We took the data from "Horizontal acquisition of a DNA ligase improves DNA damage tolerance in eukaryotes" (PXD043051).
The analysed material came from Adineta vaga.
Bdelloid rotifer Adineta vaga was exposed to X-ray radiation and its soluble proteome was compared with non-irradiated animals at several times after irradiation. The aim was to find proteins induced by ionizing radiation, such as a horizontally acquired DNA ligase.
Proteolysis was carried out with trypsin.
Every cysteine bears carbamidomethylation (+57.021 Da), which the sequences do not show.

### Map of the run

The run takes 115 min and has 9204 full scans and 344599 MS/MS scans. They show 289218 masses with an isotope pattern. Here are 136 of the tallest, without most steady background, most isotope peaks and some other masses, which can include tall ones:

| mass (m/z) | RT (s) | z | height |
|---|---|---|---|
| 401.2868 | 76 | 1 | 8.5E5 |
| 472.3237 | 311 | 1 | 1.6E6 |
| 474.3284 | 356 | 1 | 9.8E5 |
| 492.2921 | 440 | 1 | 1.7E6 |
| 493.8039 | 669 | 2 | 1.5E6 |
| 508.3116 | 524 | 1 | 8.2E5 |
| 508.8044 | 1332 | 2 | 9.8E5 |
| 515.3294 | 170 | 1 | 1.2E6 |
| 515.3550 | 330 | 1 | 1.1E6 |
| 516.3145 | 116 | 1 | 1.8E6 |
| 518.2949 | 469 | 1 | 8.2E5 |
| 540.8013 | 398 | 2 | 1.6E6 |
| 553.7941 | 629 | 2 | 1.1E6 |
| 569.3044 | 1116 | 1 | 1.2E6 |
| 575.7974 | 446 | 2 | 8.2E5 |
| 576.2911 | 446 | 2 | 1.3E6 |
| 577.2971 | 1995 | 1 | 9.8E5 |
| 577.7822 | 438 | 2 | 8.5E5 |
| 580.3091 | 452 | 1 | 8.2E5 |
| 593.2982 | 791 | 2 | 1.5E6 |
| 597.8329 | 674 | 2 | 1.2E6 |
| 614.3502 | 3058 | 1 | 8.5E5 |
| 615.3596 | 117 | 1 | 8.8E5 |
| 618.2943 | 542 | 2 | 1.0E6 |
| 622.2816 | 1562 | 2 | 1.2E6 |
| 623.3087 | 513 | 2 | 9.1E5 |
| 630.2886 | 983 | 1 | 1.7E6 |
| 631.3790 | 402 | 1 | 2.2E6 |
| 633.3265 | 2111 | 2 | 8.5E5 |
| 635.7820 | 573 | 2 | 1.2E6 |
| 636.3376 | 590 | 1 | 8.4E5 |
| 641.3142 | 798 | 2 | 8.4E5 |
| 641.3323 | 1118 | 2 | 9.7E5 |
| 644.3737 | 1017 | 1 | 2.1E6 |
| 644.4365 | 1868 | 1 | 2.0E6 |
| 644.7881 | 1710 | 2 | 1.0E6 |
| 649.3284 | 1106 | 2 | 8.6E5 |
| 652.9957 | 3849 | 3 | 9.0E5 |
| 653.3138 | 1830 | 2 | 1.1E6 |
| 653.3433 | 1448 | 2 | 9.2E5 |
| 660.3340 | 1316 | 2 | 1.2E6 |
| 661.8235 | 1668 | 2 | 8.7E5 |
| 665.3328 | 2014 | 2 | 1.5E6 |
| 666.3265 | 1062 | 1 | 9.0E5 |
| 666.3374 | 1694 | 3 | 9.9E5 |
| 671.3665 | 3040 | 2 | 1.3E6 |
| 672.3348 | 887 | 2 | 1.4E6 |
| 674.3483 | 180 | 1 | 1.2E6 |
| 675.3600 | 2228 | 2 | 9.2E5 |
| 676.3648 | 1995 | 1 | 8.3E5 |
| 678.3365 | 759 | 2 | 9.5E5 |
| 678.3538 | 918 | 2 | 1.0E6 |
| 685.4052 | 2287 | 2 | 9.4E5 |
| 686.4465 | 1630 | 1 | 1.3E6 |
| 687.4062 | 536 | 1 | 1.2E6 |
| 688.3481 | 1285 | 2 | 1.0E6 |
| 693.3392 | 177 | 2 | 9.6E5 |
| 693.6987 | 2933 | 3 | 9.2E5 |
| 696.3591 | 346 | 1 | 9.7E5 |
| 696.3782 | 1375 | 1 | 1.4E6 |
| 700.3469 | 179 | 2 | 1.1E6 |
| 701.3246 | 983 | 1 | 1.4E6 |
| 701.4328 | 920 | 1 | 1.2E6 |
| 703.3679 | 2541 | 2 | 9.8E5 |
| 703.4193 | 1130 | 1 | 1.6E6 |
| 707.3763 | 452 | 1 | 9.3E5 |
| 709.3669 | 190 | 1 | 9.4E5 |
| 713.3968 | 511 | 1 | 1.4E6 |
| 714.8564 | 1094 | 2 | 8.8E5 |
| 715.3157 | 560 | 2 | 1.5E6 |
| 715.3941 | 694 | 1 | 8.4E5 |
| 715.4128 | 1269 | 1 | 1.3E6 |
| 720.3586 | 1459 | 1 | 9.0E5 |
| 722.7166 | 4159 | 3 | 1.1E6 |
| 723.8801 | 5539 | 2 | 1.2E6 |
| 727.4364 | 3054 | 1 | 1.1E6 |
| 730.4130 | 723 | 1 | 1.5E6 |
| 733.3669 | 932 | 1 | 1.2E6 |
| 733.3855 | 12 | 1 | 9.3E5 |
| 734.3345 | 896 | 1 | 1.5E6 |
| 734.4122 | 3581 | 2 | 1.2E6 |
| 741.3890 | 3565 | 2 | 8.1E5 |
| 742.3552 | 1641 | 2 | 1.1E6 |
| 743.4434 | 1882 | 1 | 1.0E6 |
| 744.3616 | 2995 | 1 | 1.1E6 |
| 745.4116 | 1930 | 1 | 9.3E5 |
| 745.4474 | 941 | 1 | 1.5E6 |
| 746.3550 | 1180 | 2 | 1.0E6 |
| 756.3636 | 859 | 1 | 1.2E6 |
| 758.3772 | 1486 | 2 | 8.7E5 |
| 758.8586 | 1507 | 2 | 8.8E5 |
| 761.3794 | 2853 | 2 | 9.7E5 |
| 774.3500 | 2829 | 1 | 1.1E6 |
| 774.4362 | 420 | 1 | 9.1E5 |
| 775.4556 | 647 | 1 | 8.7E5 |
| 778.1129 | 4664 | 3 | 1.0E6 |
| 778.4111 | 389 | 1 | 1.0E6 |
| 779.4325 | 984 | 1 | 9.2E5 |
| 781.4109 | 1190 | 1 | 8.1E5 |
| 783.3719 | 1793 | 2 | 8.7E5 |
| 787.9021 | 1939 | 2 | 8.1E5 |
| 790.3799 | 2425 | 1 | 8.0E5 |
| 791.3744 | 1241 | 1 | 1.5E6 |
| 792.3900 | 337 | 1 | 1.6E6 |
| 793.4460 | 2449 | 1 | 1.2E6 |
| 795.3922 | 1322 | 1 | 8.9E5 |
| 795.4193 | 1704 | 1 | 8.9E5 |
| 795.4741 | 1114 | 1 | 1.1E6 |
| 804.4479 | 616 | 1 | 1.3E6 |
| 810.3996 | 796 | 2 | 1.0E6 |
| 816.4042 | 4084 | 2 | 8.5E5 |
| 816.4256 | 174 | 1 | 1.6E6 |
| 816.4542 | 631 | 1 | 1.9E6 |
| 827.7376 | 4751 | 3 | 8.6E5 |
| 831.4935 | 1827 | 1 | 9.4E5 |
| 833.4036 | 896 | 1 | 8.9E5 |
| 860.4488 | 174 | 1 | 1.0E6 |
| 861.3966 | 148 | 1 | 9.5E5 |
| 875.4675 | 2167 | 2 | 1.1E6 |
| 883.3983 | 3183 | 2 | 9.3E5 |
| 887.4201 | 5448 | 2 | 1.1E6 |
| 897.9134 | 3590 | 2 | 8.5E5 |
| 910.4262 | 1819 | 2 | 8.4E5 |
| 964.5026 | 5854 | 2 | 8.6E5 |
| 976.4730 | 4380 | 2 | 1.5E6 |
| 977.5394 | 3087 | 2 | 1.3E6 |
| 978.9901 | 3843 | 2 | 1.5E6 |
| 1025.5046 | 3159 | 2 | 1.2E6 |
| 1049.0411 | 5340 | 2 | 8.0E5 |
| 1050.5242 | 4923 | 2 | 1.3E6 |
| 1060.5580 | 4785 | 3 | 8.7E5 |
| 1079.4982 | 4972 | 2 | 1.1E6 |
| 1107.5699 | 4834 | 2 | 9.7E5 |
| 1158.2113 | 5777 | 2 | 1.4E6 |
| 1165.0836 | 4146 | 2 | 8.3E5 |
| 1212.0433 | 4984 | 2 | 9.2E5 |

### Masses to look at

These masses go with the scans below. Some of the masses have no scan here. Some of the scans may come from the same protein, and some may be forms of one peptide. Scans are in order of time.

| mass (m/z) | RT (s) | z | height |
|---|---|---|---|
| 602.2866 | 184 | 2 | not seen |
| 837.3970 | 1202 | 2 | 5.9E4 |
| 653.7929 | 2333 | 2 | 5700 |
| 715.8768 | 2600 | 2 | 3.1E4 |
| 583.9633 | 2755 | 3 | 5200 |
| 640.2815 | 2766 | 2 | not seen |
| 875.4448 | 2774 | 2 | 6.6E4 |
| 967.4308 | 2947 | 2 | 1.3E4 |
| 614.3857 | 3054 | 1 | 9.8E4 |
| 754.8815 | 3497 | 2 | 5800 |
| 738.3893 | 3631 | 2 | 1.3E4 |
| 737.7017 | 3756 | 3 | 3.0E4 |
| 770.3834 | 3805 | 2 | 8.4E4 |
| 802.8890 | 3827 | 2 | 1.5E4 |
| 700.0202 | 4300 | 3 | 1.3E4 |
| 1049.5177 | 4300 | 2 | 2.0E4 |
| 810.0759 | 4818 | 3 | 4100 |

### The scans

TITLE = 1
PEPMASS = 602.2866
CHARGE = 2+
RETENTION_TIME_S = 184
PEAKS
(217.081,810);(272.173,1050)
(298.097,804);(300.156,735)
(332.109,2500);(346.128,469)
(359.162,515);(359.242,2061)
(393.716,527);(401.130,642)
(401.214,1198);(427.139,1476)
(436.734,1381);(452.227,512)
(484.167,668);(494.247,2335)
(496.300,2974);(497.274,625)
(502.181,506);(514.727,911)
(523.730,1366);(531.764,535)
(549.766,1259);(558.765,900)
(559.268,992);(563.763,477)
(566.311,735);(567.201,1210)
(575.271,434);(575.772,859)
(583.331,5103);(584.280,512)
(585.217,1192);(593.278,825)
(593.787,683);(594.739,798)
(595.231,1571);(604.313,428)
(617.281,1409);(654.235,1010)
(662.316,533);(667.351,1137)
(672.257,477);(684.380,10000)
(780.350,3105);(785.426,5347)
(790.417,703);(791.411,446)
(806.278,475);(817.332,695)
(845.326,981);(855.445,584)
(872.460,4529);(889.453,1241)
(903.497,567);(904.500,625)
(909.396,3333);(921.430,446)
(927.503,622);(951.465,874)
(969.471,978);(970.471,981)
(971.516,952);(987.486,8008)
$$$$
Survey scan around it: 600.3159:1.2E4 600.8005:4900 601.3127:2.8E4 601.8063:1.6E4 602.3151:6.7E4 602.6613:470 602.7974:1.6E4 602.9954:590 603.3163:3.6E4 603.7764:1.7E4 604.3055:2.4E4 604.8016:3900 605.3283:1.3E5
Potential peptides:
1. SEDSTTSHLAR [very high]
From: Beta-galactosidase (XAT740_LOCUS45206, A0A815Z1S4, Adineta ricciae)
Annotated peaks:
* 217.081 = b(2)
* 332.109 = b(3)
* 359.242 = y(3)
* 401.130 = b(4)-H2O
* 436.734 = y(8)++
* 494.247 = y(9)++
* 496.300 = y(4)
* 502.181 = b(5)-H2O
* 549.766 = y(10)-H2O++
* 558.765 = y(10)++
* 559.268 = y(10)++ isotope
* 566.311 = y(5)-NH3
* 583.331 = y(5)
* 593.278 = precursor-H2O++
* 667.351 = y(6)-NH3
* 684.380 = y(6)
* 785.426 = y(7)
* 817.332 = a(8)
* 845.326 = b(8)
* 872.460 = y(8)
* 969.471 = y(9)-H2O
* 970.471 = y(9)-H2O isotope
* 987.486 = y(9)

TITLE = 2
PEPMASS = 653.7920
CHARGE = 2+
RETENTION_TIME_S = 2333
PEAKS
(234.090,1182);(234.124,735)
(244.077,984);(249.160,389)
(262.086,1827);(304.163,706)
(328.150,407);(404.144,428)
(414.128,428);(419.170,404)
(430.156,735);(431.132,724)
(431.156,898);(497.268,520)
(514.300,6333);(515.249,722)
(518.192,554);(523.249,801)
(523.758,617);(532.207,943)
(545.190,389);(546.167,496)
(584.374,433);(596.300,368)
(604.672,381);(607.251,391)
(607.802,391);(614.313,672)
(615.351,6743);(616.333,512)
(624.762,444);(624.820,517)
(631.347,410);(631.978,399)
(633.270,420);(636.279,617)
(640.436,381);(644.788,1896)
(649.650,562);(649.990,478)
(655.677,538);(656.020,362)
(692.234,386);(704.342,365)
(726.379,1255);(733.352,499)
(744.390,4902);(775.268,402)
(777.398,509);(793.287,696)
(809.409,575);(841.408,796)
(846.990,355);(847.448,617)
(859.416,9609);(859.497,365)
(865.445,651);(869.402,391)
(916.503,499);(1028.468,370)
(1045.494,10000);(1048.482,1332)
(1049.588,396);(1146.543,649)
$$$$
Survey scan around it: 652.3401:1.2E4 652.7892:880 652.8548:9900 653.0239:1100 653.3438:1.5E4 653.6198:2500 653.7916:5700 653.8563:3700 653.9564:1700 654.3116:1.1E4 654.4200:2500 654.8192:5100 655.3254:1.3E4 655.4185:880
Potential peptides:
1. CTWDETPIER [very high]
From: ESF1-like protein (EDS130_LOCUS8001, A0A813WY56, Adineta ricciae)
Annotated peaks:
* 234.090 = a(2)
* 244.077 = b(2)-H2O
* 262.086 = b(2)
* 304.163 = y(2)
* 328.150 = int. ETP
* 430.156 = b(3)-H2O
* 431.156 = int. WDE
* 497.268 = y(4)-NH3
* 514.300 = y(4)
* 523.249 = y(8)++
* 532.207 = int. TWDE
* 545.190 = b(4)-H2O
* 615.351 = y(5)
* 644.788 = precursor-H2O++
* 692.234 = b(5)
* 726.379 = y(6)-H2O
* 744.390 = y(6)
* 775.268 = b(6)-H2O
* 793.287 = b(6)
* 841.408 = y(7)-H2O
* 859.416 = y(7)
* 1028.468 = y(8)-NH3
* 1045.494 = y(8)
* 1146.543 = y(9)

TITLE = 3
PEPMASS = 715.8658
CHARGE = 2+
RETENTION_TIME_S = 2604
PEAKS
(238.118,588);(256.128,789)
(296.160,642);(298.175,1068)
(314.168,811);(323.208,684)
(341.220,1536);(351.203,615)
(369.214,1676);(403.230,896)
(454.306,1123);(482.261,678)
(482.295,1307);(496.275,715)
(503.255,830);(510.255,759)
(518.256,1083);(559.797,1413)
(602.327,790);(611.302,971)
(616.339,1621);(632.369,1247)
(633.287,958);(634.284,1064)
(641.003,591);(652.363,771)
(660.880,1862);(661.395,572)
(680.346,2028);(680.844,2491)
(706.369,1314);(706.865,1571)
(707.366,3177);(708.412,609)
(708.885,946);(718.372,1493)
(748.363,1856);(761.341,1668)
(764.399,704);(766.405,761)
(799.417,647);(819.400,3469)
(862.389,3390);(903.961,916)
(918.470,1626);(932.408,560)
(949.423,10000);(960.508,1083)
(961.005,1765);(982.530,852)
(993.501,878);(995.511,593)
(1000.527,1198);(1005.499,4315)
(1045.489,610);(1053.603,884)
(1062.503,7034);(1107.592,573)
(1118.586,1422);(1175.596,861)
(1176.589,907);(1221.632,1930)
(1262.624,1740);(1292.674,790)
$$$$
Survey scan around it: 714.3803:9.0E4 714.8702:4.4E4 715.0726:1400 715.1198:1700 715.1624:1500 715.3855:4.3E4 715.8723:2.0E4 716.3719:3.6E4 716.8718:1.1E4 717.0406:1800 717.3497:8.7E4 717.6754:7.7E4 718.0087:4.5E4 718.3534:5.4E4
Potential peptides:
1. APSILSTQDDIDR [very high]
From: ESF1-like protein (EDS130_LOCUS8001, A0A813WY56, Adineta ricciae)
Annotated peaks:
* 238.118 = b(3)-H2O
* 256.128 = b(3)
* 298.175 = int. PSI
* 341.220 = a(4)
* 351.203 = b(4)-H2O
* 369.214 = b(4)
* 403.230 = y(3)
* 454.306 = a(5)
* 482.295 = b(5)
* 518.256 = y(4)
* 633.287 = y(5)
* 652.363 = b(7)-H2O
* 680.346 = y(12)++
* 680.844 = y(12)++ isotope
* 761.341 = y(6)
* 862.389 = y(7)
* 932.408 = y(8)-NH3
* 949.423 = y(8)
* 1045.489 = y(9)-NH3
* 1062.503 = y(9)
* 1175.596 = y(10)
* 1176.589 = y(10) isotope
* 1262.624 = y(11)

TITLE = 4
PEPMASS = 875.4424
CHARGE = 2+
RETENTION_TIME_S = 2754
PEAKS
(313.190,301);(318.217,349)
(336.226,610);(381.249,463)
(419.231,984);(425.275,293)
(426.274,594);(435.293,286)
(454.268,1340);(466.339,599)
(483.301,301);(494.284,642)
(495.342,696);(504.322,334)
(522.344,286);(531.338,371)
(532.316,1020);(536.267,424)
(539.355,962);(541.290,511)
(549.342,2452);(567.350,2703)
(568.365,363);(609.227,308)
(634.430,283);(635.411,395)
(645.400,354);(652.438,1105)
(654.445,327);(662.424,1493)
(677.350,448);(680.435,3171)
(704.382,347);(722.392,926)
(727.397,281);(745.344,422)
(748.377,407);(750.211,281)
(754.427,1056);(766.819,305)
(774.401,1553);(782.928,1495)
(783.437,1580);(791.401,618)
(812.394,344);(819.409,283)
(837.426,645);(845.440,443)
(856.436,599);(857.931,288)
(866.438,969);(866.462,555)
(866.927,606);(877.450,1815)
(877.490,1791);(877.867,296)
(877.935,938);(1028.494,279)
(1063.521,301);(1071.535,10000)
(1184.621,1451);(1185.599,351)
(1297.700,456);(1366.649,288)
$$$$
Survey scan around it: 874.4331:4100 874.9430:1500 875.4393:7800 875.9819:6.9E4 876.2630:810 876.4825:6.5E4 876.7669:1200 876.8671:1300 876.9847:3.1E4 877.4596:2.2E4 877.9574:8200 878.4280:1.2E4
Potential peptides:
1. APSILSTQDDIDRYR [high]
From: ESF1-like protein (EDS130_LOCUS8001, A0A813WY56, Adineta ricciae)
Annotated peaks:
* 494.284 = y(3)
* 704.382 = y(5)-H2O
* 722.392 = y(5)
* 791.401 = y(13)++
* 819.409 = y(6)-H2O
* 837.426 = y(6)
* 866.438 = precursor-H2O++
* 866.927 = precursor-NH3++
* 1028.494 = b(10)

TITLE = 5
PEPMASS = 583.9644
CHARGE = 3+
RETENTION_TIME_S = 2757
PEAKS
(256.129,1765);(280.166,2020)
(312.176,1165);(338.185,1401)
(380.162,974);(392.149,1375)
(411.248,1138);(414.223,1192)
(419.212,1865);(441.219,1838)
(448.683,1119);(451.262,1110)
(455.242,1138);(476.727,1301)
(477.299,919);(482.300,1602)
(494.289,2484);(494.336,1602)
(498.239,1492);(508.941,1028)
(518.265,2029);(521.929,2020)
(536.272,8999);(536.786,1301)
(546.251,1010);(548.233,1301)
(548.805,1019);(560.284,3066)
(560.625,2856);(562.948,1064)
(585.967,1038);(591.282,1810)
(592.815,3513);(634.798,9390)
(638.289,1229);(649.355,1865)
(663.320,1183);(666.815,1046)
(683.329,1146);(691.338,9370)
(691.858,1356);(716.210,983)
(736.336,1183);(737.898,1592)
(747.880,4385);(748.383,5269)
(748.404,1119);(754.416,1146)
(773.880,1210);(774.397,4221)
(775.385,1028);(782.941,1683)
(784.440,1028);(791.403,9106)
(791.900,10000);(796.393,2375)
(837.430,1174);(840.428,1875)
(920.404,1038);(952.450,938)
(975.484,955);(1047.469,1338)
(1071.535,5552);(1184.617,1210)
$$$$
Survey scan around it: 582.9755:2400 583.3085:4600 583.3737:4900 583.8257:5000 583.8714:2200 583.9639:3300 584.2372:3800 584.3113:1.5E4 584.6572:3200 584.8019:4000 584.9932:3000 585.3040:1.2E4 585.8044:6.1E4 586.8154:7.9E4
Same neutral mass as scan 4, at another charge and at about the same time. The peaks in common include that scan's y(3), y(6) and y(13)++.
Potential peptides:
1. APSILSTQDDIDRYR [very high]
From: ESF1-like protein (EDS130_LOCUS8001, A0A813WY56, Adineta ricciae)
Annotated peaks:
* 256.129 = b(3)
* 338.185 = y(2)
* 419.212 = y(6)++
* 476.727 = y(7)++
* 482.300 = b(5)
* 494.289 = y(3)
* 560.284 = y(14)+++
* 591.282 = y(9)++
* 634.798 = y(10)++
* 691.338 = y(11)++
* 747.880 = y(12)++
* 748.383 = y(12)++ isotope
* 791.403 = y(13)++
* 791.900 = y(13)++ isotope
* 837.430 = y(6)
* 952.450 = y(7)

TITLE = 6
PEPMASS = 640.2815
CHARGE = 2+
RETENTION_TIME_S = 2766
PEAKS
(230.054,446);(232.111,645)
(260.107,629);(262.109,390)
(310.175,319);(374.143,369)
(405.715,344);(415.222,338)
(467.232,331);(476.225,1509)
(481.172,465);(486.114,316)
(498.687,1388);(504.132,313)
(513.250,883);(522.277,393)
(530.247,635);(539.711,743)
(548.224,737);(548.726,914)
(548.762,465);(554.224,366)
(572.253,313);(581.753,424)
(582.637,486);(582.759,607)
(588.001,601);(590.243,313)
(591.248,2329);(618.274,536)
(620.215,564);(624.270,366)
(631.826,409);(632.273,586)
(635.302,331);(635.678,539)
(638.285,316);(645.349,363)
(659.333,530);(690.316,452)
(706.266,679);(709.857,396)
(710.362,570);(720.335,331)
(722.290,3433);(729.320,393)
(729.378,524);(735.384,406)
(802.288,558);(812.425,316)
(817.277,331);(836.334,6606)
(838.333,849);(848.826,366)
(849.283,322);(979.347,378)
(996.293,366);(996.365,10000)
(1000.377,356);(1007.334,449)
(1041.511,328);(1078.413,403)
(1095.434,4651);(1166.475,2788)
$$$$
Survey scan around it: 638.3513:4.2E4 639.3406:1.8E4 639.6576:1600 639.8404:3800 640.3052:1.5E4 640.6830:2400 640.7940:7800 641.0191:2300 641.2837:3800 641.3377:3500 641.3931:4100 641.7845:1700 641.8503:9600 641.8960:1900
Potential peptides:
1. LAVCNMDWDR [very high]
From: ESF1-like protein (EDS130_LOCUS8001, A0A813WY56, Adineta ricciae)
Annotated peaks:
* 232.111 = int. VC-CO
* 260.107 = int. VC
* 476.225 = y(3)
* 498.687 = y(7)++
* 539.711 = y(8)-NH3++
* 548.224 = y(8)++
* 548.726 = y(8)++ isotope
* 591.248 = y(4)
* 722.290 = y(5)
* 836.334 = y(6)
* 979.347 = y(7)-NH3
* 996.365 = y(7)
* 1078.413 = y(8)-NH3
* 1095.434 = y(8)
* 1166.475 = y(9)

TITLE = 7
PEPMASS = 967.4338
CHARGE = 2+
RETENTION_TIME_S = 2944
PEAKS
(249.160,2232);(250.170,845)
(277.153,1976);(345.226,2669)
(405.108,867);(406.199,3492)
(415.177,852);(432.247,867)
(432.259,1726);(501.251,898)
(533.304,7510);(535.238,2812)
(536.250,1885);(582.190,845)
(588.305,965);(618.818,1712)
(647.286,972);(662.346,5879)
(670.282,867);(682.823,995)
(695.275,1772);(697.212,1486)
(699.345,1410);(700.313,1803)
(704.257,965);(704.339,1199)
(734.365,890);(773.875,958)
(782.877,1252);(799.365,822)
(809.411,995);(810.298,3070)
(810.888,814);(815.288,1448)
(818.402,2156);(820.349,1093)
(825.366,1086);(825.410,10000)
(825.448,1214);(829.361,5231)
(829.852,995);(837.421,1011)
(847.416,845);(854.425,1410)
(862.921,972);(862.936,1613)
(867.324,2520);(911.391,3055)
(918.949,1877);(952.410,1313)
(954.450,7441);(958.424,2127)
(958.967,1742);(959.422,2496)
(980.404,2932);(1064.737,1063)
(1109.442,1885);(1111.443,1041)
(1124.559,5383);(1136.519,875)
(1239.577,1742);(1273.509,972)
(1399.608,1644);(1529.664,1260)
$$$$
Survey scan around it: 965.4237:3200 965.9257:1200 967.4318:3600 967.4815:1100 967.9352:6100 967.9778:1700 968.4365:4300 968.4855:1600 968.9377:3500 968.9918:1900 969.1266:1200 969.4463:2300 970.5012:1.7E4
Potential peptides:
1. IYEECDGLEYETSAVR [very high]
From: ESF1-like protein (EDS130_LOCUS8001, A0A813WY56, Adineta ricciae)
Annotated peaks:
* 249.160 = a(2)
* 277.153 = b(2)
* 345.226 = y(3)
* 405.108 = int. ECD
* 406.199 = b(3)
* 432.259 = y(4)
* 533.304 = y(5)
* 535.238 = b(4)
* 582.190 = int. YEEC
* 662.346 = y(6)
* 695.275 = b(5)
* 700.313 = y(12)++
* 810.298 = b(6)
* 820.349 = y(14)-H2O++
* 825.410 = y(7)
* 829.361 = y(14)++
* 867.324 = b(7)
* 952.410 = a(8)
* 954.450 = y(8)
* 958.424 = precursor-H2O++
* 980.404 = b(8)
* 1109.442 = b(9)
* 1124.559 = y(10)
* 1239.577 = y(11)
* 1399.608 = y(12)

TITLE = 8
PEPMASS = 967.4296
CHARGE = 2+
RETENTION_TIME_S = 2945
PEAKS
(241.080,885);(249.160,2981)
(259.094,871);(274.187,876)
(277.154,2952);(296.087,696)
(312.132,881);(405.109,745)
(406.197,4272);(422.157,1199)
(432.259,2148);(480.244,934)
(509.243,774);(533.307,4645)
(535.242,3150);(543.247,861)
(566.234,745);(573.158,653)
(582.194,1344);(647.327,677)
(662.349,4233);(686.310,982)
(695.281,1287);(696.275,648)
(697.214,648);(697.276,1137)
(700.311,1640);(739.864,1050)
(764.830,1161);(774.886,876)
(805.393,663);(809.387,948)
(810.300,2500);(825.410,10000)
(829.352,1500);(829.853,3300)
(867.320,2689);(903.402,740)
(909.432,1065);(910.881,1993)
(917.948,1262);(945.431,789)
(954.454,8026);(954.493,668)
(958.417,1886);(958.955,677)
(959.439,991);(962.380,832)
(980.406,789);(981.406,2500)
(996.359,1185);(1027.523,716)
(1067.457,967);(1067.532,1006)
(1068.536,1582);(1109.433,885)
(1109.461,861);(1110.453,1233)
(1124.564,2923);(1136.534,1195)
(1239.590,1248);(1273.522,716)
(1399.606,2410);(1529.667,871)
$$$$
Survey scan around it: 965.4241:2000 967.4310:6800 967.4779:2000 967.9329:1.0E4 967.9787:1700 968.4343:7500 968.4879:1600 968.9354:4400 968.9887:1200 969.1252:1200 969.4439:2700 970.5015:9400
The same precursor as scan 7 and at about the same time. The peaks in common include scan 7's y(6), y(7), y(8), y(10), y(11), y(12), y(12)++ and y(14)++.
Potential peptides:
1. IYEECDGLEYETSAVR [very high]
From: ESF1-like protein (EDS130_LOCUS8001, A0A813WY56, Adineta ricciae)
Annotated peaks:
* 241.080 = int. EE-H2O
* 249.160 = a(2)
* 259.094 = int. EE
* 274.187 = y(2)
* 277.154 = b(2)
* 405.109 = int. ECD
* 406.197 = b(3)
* 422.157 = int. YEE
* 432.259 = y(4)
* 533.307 = y(5)
* 535.242 = b(4)
* 662.349 = y(6)
* 695.281 = b(5)
* 700.311 = y(12)++
* 764.830 = y(13)++
* 810.300 = b(6)
* 825.410 = y(7)
* 829.352 = y(14)++
* 867.320 = b(7)
* 910.881 = y(15)++
* 954.454 = y(8)
* 958.417 = precursor-H2O++
* 962.380 = b(8)-H2O
* 980.406 = b(8)
* 1067.532 = y(9)
* 1109.433 = b(9)
* 1124.564 = y(10)
* 1239.590 = y(11)
* 1399.606 = y(12)

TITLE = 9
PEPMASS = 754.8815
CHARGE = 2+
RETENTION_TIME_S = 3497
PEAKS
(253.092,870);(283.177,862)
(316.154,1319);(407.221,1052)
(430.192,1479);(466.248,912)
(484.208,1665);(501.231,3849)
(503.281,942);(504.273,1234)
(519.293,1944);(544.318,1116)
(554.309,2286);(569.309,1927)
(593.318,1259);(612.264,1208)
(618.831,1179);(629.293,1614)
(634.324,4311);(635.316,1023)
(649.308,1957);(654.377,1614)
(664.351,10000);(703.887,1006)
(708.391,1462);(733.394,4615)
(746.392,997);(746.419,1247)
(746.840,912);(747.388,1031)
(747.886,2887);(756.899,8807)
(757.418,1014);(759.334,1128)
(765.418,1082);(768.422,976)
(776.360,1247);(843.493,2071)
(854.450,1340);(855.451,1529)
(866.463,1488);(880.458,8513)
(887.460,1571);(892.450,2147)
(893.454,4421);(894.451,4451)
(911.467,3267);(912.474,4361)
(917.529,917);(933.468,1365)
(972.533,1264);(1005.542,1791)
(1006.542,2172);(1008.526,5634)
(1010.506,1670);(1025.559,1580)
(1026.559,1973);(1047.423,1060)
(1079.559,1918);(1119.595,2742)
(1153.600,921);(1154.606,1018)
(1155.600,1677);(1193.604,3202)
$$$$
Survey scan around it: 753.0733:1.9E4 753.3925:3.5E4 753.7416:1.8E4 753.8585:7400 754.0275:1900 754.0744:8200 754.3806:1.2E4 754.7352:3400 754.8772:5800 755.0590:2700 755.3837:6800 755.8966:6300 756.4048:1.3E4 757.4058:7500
Potential peptides:
1. TDVNAQFVDLCVK [very high]
From: Sec16 Sec23-binding domain-containing protein (XAT740_LOCUS49389, A0A816BW02, Adineta ricciae)
Annotated peaks:
* 316.154 = b(3)
* 430.192 = b(4)
* 484.208 = b(5)-NH3
* 501.231 = b(5)
* 519.293 = y(4)
* 612.264 = b(6)-NH3
* 629.293 = b(6)
* 634.324 = y(5)
* 733.394 = y(6)
* 759.334 = b(7)-NH3
* 776.360 = b(7)
* 880.458 = y(7)
* 1008.526 = y(8)
* 1079.559 = y(9)
* 1193.604 = y(10)

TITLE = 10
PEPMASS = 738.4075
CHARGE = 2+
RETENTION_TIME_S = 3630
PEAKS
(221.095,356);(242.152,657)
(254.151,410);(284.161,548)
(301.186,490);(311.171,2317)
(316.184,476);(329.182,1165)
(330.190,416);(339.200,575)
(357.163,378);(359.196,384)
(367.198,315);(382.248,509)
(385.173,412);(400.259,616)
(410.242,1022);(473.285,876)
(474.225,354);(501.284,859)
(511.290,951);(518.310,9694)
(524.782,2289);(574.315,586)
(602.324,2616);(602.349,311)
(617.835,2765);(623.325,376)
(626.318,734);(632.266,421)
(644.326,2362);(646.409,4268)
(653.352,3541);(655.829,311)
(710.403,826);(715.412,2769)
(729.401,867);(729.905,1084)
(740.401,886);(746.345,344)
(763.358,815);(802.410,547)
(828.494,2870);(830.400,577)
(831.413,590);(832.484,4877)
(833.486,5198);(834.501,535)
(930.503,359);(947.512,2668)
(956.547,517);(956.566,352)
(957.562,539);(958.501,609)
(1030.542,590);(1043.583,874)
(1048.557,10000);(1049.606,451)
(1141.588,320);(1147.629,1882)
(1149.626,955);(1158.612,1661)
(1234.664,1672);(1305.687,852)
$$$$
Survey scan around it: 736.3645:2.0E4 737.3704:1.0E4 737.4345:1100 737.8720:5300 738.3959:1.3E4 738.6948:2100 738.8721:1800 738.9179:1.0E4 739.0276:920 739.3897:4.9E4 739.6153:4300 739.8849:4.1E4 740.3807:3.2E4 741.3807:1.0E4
Potential peptides:
1. GLTGVTDWKPFVR [very high]
From: Beta-galactosidase (XAT740_LOCUS45206, A0A815Z1S4, Adineta ricciae)
Annotated peaks:
* 254.151 = b(3)-H2O
* 301.186 = a(4)
* 311.171 = b(4)-H2O
* 329.182 = b(4)
* 359.196 = int. TGVT
* 410.242 = b(5)-H2O
* 501.284 = y(4)-NH3
* 511.290 = b(6)-H2O
* 518.310 = y(4)
* 524.782 = y(8)++
* 574.315 = y(9)++
* 626.318 = b(7)-H2O
* 644.326 = b(7)
* 646.409 = y(5)
* 653.352 = y(11)++
* 729.401 = precursor-H2O++
* 729.905 = precursor-H2O++ isotope
* 802.410 = a(8)
* 830.400 = b(8)
* 832.484 = y(6)
* 833.486 = y(6) isotope
* 930.503 = a(9)
* 947.512 = y(7)
* 958.501 = b(9)
* 1030.542 = y(8)-H2O
* 1048.557 = y(8)
* 1147.629 = y(9)
* 1305.687 = y(11)

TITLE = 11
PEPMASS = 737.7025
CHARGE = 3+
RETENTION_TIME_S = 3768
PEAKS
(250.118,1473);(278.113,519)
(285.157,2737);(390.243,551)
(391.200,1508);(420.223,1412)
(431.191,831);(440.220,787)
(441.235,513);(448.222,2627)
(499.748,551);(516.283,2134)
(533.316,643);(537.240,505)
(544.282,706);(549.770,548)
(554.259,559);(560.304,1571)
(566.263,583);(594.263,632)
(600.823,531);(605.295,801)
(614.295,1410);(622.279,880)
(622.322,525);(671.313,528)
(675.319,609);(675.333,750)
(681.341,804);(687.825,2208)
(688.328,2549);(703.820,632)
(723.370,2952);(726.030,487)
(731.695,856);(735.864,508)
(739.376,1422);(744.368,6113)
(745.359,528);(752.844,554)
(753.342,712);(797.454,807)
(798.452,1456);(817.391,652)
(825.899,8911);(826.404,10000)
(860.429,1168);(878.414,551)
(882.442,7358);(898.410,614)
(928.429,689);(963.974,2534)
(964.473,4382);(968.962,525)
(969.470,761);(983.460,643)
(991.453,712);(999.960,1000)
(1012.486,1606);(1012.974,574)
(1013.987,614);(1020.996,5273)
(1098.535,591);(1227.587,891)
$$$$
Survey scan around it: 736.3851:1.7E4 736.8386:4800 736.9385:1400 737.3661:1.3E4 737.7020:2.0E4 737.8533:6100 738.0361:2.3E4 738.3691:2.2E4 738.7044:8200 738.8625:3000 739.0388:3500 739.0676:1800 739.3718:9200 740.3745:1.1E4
Potential peptides:
1. GINYIYLFETHHYGQEVK [very high]
From: Beta-galactosidase (XAT740_LOCUS45206, A0A815Z1S4, Adineta ricciae)
Annotated peaks:
* 250.118 = int. NY-CO
* 278.113 = int. NY
* 285.157 = b(3)
* 391.200 = int. INY
* 420.223 = a(4)
* 431.191 = b(4)-NH3
* 440.220 = int. YIY
* 448.222 = b(4)
* 544.282 = b(5)-NH3
* 549.770 = y(9)++
* 554.259 = int. NYIY
* 560.304 = y(5)
* 614.295 = y(10)++
* 687.825 = y(11)++
* 688.328 = y(11)++ isotope
* 723.370 = y(6)
* 731.695 = precursor-H2O+++
* 735.864 = b(12)-H2O++
* 744.368 = y(12)++
* 817.391 = b(13)-H2O++
* 825.899 = y(13)++
* 826.404 = b(13)++
* 860.429 = y(7)
* 882.442 = y(14)++
* 963.974 = y(15)++
* 964.473 = y(15)++ isotope
* 983.460 = b(16)++
* 1012.486 = y(16)-NH3++
* 1020.996 = y(16)++
* 1098.535 = y(9)
* 1227.587 = y(10)

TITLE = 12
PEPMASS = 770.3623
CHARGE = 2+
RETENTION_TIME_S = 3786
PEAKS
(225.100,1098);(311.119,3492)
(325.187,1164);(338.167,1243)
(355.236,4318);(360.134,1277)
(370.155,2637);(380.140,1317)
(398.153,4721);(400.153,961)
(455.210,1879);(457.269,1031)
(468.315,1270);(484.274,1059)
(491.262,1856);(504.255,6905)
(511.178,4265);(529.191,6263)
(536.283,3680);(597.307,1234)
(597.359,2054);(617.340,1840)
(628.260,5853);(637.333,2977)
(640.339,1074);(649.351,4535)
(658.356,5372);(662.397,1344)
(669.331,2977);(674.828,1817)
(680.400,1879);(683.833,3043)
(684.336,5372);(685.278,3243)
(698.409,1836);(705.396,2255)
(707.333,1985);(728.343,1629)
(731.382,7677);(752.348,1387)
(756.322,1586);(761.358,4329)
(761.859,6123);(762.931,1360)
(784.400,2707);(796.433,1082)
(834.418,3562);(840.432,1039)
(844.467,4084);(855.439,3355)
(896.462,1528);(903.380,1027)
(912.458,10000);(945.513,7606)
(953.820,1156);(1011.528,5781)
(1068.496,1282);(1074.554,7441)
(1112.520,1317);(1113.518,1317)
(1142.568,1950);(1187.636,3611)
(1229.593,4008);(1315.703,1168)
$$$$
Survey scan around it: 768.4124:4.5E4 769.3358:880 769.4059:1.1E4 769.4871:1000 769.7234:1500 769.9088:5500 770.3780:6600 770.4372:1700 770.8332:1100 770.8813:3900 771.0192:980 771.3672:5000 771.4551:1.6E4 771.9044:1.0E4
Potential peptides:
1. [Acetyl]-MHSMVGAFTPYTR [very high]
From: Uncharacterized protein (XAT740_LOCUS55446, A0A816ERL0, Adineta ricciae)
Annotated peaks:
* 225.100 = int. HS
* 311.119 = b(2)
* 370.155 = a(3)
* 380.140 = b(3)-H2O
* 398.153 = b(3)
* 455.210 = int. HSMV
* 511.178 = b(4)-H2O
* 529.191 = b(4)
* 536.283 = y(4)
* 628.260 = b(5)
* 637.333 = y(5)
* 674.828 = y(12)-H2O++
* 683.833 = y(12)++
* 685.278 = b(6)
* 756.322 = b(7)
* 761.358 = precursor-H2O++
* 761.859 = precursor-H2O++ isotope
* 784.400 = y(6)
* 855.439 = y(7)
* 903.380 = b(8)
* 912.458 = y(8)
* 1011.528 = y(9)
* 1142.568 = y(10)
* 1229.593 = y(11)

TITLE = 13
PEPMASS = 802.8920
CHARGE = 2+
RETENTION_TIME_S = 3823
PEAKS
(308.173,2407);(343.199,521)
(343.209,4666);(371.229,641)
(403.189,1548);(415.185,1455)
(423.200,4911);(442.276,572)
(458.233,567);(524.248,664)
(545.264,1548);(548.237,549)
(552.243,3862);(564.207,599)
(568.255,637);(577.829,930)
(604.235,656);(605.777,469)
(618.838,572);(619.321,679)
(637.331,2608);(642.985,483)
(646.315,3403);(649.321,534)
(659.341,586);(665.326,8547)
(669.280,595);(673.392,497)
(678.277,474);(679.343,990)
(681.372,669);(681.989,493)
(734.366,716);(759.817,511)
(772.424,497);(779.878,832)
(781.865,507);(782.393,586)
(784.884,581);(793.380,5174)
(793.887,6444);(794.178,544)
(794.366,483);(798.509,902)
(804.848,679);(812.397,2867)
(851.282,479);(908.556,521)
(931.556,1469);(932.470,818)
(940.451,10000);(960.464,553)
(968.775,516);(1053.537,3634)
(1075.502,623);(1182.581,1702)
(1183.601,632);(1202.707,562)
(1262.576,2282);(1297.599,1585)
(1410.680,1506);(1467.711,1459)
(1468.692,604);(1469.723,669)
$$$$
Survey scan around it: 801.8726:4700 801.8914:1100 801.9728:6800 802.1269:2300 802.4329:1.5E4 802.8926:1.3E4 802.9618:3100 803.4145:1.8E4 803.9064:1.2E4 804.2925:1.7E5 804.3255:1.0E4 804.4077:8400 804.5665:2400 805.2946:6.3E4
Potential peptides:
1. HGLDEIFFTSDAPR [very high]
From: Beta-galactosidase (XAT740_LOCUS45206, A0A815Z1S4, Adineta ricciae)
Annotated peaks:
* 308.173 = b(3)
* 343.209 = y(3)
* 415.185 = int. GLDE
* 423.200 = b(4)
* 458.233 = y(4)
* 524.248 = a(5)
* 545.264 = y(5)
* 552.243 = b(5)
* 637.331 = a(6)
* 646.315 = y(6)
* 665.326 = b(6)
* 734.366 = y(13)++
* 793.380 = y(7)
* 793.887 = precursor-H2O++
* 794.366 = precursor-NH3++
* 812.397 = b(7)
* 940.451 = y(8)
* 1053.537 = y(9)
* 1182.581 = y(10)
* 1262.576 = b(11)
* 1297.599 = y(11)
* 1410.680 = y(12)
* 1467.711 = y(13)

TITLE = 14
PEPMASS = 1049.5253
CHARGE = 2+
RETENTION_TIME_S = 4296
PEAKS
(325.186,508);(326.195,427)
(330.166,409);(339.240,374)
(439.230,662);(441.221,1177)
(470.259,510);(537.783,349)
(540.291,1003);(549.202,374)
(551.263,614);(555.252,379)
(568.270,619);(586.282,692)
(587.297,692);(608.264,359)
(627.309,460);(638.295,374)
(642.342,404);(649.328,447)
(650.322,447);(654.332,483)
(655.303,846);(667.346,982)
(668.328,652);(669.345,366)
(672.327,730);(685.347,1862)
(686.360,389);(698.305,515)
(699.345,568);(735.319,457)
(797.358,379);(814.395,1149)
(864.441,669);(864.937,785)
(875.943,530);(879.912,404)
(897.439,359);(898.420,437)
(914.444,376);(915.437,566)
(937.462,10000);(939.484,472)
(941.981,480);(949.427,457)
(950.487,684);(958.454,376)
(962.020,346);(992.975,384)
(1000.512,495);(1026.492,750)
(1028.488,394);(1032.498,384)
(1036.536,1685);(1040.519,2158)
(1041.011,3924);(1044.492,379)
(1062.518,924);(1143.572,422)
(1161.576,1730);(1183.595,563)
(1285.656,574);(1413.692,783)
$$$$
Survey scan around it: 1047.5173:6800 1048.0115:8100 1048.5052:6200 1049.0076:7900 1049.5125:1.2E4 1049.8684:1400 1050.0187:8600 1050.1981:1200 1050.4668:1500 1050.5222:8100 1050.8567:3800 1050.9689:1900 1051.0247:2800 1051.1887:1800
Potential peptides: not identified

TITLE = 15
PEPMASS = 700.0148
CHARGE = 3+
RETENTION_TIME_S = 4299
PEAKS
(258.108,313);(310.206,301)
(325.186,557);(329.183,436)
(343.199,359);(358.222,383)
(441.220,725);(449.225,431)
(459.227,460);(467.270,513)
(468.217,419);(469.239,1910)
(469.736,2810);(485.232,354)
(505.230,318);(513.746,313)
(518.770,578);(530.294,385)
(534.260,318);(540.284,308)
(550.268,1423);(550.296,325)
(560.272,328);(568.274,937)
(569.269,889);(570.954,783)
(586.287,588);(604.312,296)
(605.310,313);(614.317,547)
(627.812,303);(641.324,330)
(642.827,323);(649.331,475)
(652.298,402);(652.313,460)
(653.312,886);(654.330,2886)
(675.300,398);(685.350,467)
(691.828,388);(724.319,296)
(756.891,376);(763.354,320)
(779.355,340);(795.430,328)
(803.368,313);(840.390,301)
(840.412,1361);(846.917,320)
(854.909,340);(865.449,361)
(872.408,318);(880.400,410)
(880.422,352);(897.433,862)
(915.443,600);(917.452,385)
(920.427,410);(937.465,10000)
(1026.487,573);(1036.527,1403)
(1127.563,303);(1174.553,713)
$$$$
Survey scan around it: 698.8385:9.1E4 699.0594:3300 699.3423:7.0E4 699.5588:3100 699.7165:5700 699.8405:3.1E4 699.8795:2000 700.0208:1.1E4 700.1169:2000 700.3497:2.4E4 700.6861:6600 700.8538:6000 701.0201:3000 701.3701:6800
Potential peptides: none found

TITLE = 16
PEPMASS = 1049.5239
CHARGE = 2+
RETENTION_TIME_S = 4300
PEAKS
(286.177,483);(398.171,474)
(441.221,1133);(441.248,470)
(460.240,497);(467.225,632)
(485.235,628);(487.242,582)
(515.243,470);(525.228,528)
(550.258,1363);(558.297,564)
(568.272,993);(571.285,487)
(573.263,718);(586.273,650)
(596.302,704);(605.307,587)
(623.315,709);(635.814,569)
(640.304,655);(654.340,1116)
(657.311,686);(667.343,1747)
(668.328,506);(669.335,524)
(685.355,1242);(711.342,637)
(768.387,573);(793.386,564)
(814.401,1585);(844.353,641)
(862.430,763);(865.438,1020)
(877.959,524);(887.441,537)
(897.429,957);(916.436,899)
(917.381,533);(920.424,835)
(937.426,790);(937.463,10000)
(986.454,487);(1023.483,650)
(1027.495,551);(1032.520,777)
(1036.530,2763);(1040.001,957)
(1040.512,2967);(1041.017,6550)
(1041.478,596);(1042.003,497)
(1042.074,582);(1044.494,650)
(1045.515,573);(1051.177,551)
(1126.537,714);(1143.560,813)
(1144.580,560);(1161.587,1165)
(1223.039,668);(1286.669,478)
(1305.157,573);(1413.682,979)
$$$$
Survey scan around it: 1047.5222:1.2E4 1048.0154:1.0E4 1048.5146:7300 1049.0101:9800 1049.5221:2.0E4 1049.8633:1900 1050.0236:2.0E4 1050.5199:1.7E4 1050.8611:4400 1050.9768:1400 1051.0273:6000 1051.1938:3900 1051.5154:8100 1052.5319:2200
Potential peptides: unassigned

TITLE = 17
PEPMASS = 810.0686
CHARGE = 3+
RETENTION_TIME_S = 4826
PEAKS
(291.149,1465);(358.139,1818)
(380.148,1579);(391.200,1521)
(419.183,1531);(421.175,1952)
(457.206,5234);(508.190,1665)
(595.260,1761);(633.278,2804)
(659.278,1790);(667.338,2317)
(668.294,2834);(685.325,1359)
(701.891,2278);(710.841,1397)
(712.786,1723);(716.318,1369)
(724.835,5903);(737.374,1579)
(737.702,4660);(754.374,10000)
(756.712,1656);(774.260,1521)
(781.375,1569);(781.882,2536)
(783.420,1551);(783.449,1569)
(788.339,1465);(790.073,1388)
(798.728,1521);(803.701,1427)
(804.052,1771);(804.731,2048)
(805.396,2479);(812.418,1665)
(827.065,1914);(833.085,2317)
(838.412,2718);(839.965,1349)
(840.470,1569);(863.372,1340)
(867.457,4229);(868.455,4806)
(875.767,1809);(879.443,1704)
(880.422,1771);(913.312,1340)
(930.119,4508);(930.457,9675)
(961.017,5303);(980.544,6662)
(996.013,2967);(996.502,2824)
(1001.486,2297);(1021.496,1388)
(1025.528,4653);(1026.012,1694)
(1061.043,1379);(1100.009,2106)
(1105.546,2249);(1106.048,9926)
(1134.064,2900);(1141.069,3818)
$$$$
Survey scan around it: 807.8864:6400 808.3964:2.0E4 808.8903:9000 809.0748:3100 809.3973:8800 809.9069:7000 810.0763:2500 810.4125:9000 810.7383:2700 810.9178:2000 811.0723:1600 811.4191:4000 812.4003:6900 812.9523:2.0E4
Potential peptides:
1. FACENQLYTHALIISYLTDR [very high]
From: Sec16 Sec23-binding domain-containing protein (XAT740_LOCUS49389, A0A816BW02, Adineta ricciae)
Annotated peaks:
* 391.200 = y(3)
* 508.190 = b(4)
* 659.278 = b(11)-H2O++
* 667.338 = y(5)
* 668.294 = b(11)++
* 701.891 = y(12)++
* 716.318 = b(12)-NH3++
* 724.835 = b(12)++
* 737.374 = y(18)+++
* 754.374 = y(6)
* 781.375 = b(13)++
* 781.882 = b(13)++ isotope
* 783.420 = y(13)++
* 839.965 = y(14)++
* 840.470 = y(14)++ isotope
* 863.372 = b(7)
* 867.457 = y(7)
* 961.017 = y(16)++
* 980.544 = y(8)
* 1025.528 = y(17)++
* 1061.043 = b(18)-H2O++
* 1105.546 = y(18)++
* 1141.069 = y(19)++

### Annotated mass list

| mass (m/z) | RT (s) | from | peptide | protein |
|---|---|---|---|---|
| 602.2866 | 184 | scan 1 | SEDSTTSHLAR | Beta-galactosidase (A0A815Z1S4) |
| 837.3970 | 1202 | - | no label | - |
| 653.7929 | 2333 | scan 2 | CTWDETPIER | ESF1-like protein (A0A813WY56) |
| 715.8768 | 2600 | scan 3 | APSILSTQDDIDR | ESF1-like protein (A0A813WY56) |
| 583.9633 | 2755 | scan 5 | APSILSTQDDIDRYR | ESF1-like protein (A0A813WY56) |
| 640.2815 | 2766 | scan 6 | LAVCNMDWDR | ESF1-like protein (A0A813WY56) |
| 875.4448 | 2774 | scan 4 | APSILSTQDDIDRYR | ESF1-like protein (A0A813WY56) |
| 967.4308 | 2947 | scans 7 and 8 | IYEECDGLEYETSAVR | ESF1-like protein (A0A813WY56) |
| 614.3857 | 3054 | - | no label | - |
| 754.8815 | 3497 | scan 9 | TDVNAQFVDLCVK | Sec16 Sec23-binding domain-containing protein (A0A816BW02) |
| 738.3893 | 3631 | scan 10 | GLTGVTDWKPFVR | Beta-galactosidase (A0A815Z1S4) |
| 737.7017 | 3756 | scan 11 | GINYIYLFETHHYGQEVK | Beta-galactosidase (A0A815Z1S4) |
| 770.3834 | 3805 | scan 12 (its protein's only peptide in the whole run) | [Acetyl]-MHSMVGAFTPYTR | Uncharacterized protein (A0A816ERL0) (rests on one peptide) |
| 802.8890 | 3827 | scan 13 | HGLDEIFFTSDAPR | Beta-galactosidase (A0A815Z1S4) |
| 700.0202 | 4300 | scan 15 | no label | - |
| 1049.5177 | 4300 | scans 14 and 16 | no label | - |
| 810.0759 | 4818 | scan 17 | FACENQLYTHALIISYLTDR | Sec16 Sec23-binding domain-containing protein (A0A816BW02) |

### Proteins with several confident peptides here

- Scans 1, 10, 11 and 13: 4 peptides of Beta-galactosidase (XAT740_LOCUS45206, A0A815Z1S4, Adineta ricciae). These scans cover residues 322-335, 661-684 and 746-763 of its 773 residues.
- Scans 2, 3, 4, 5, 6, 7 and 8: 5 peptides of ESF1-like protein (EDS130_LOCUS8001, A0A813WY56, Adineta ricciae). These scans cover residues 170-179, 309-324, 372-381 and 459-473 of its 715 residues.
- Scans 9 and 17: 2 peptides of Sec16 Sec23-binding domain-containing protein (XAT740_LOCUS49389, A0A816BW02, Adineta ricciae). These scans cover residues 556-575 and 633-645 of its 1171 residues.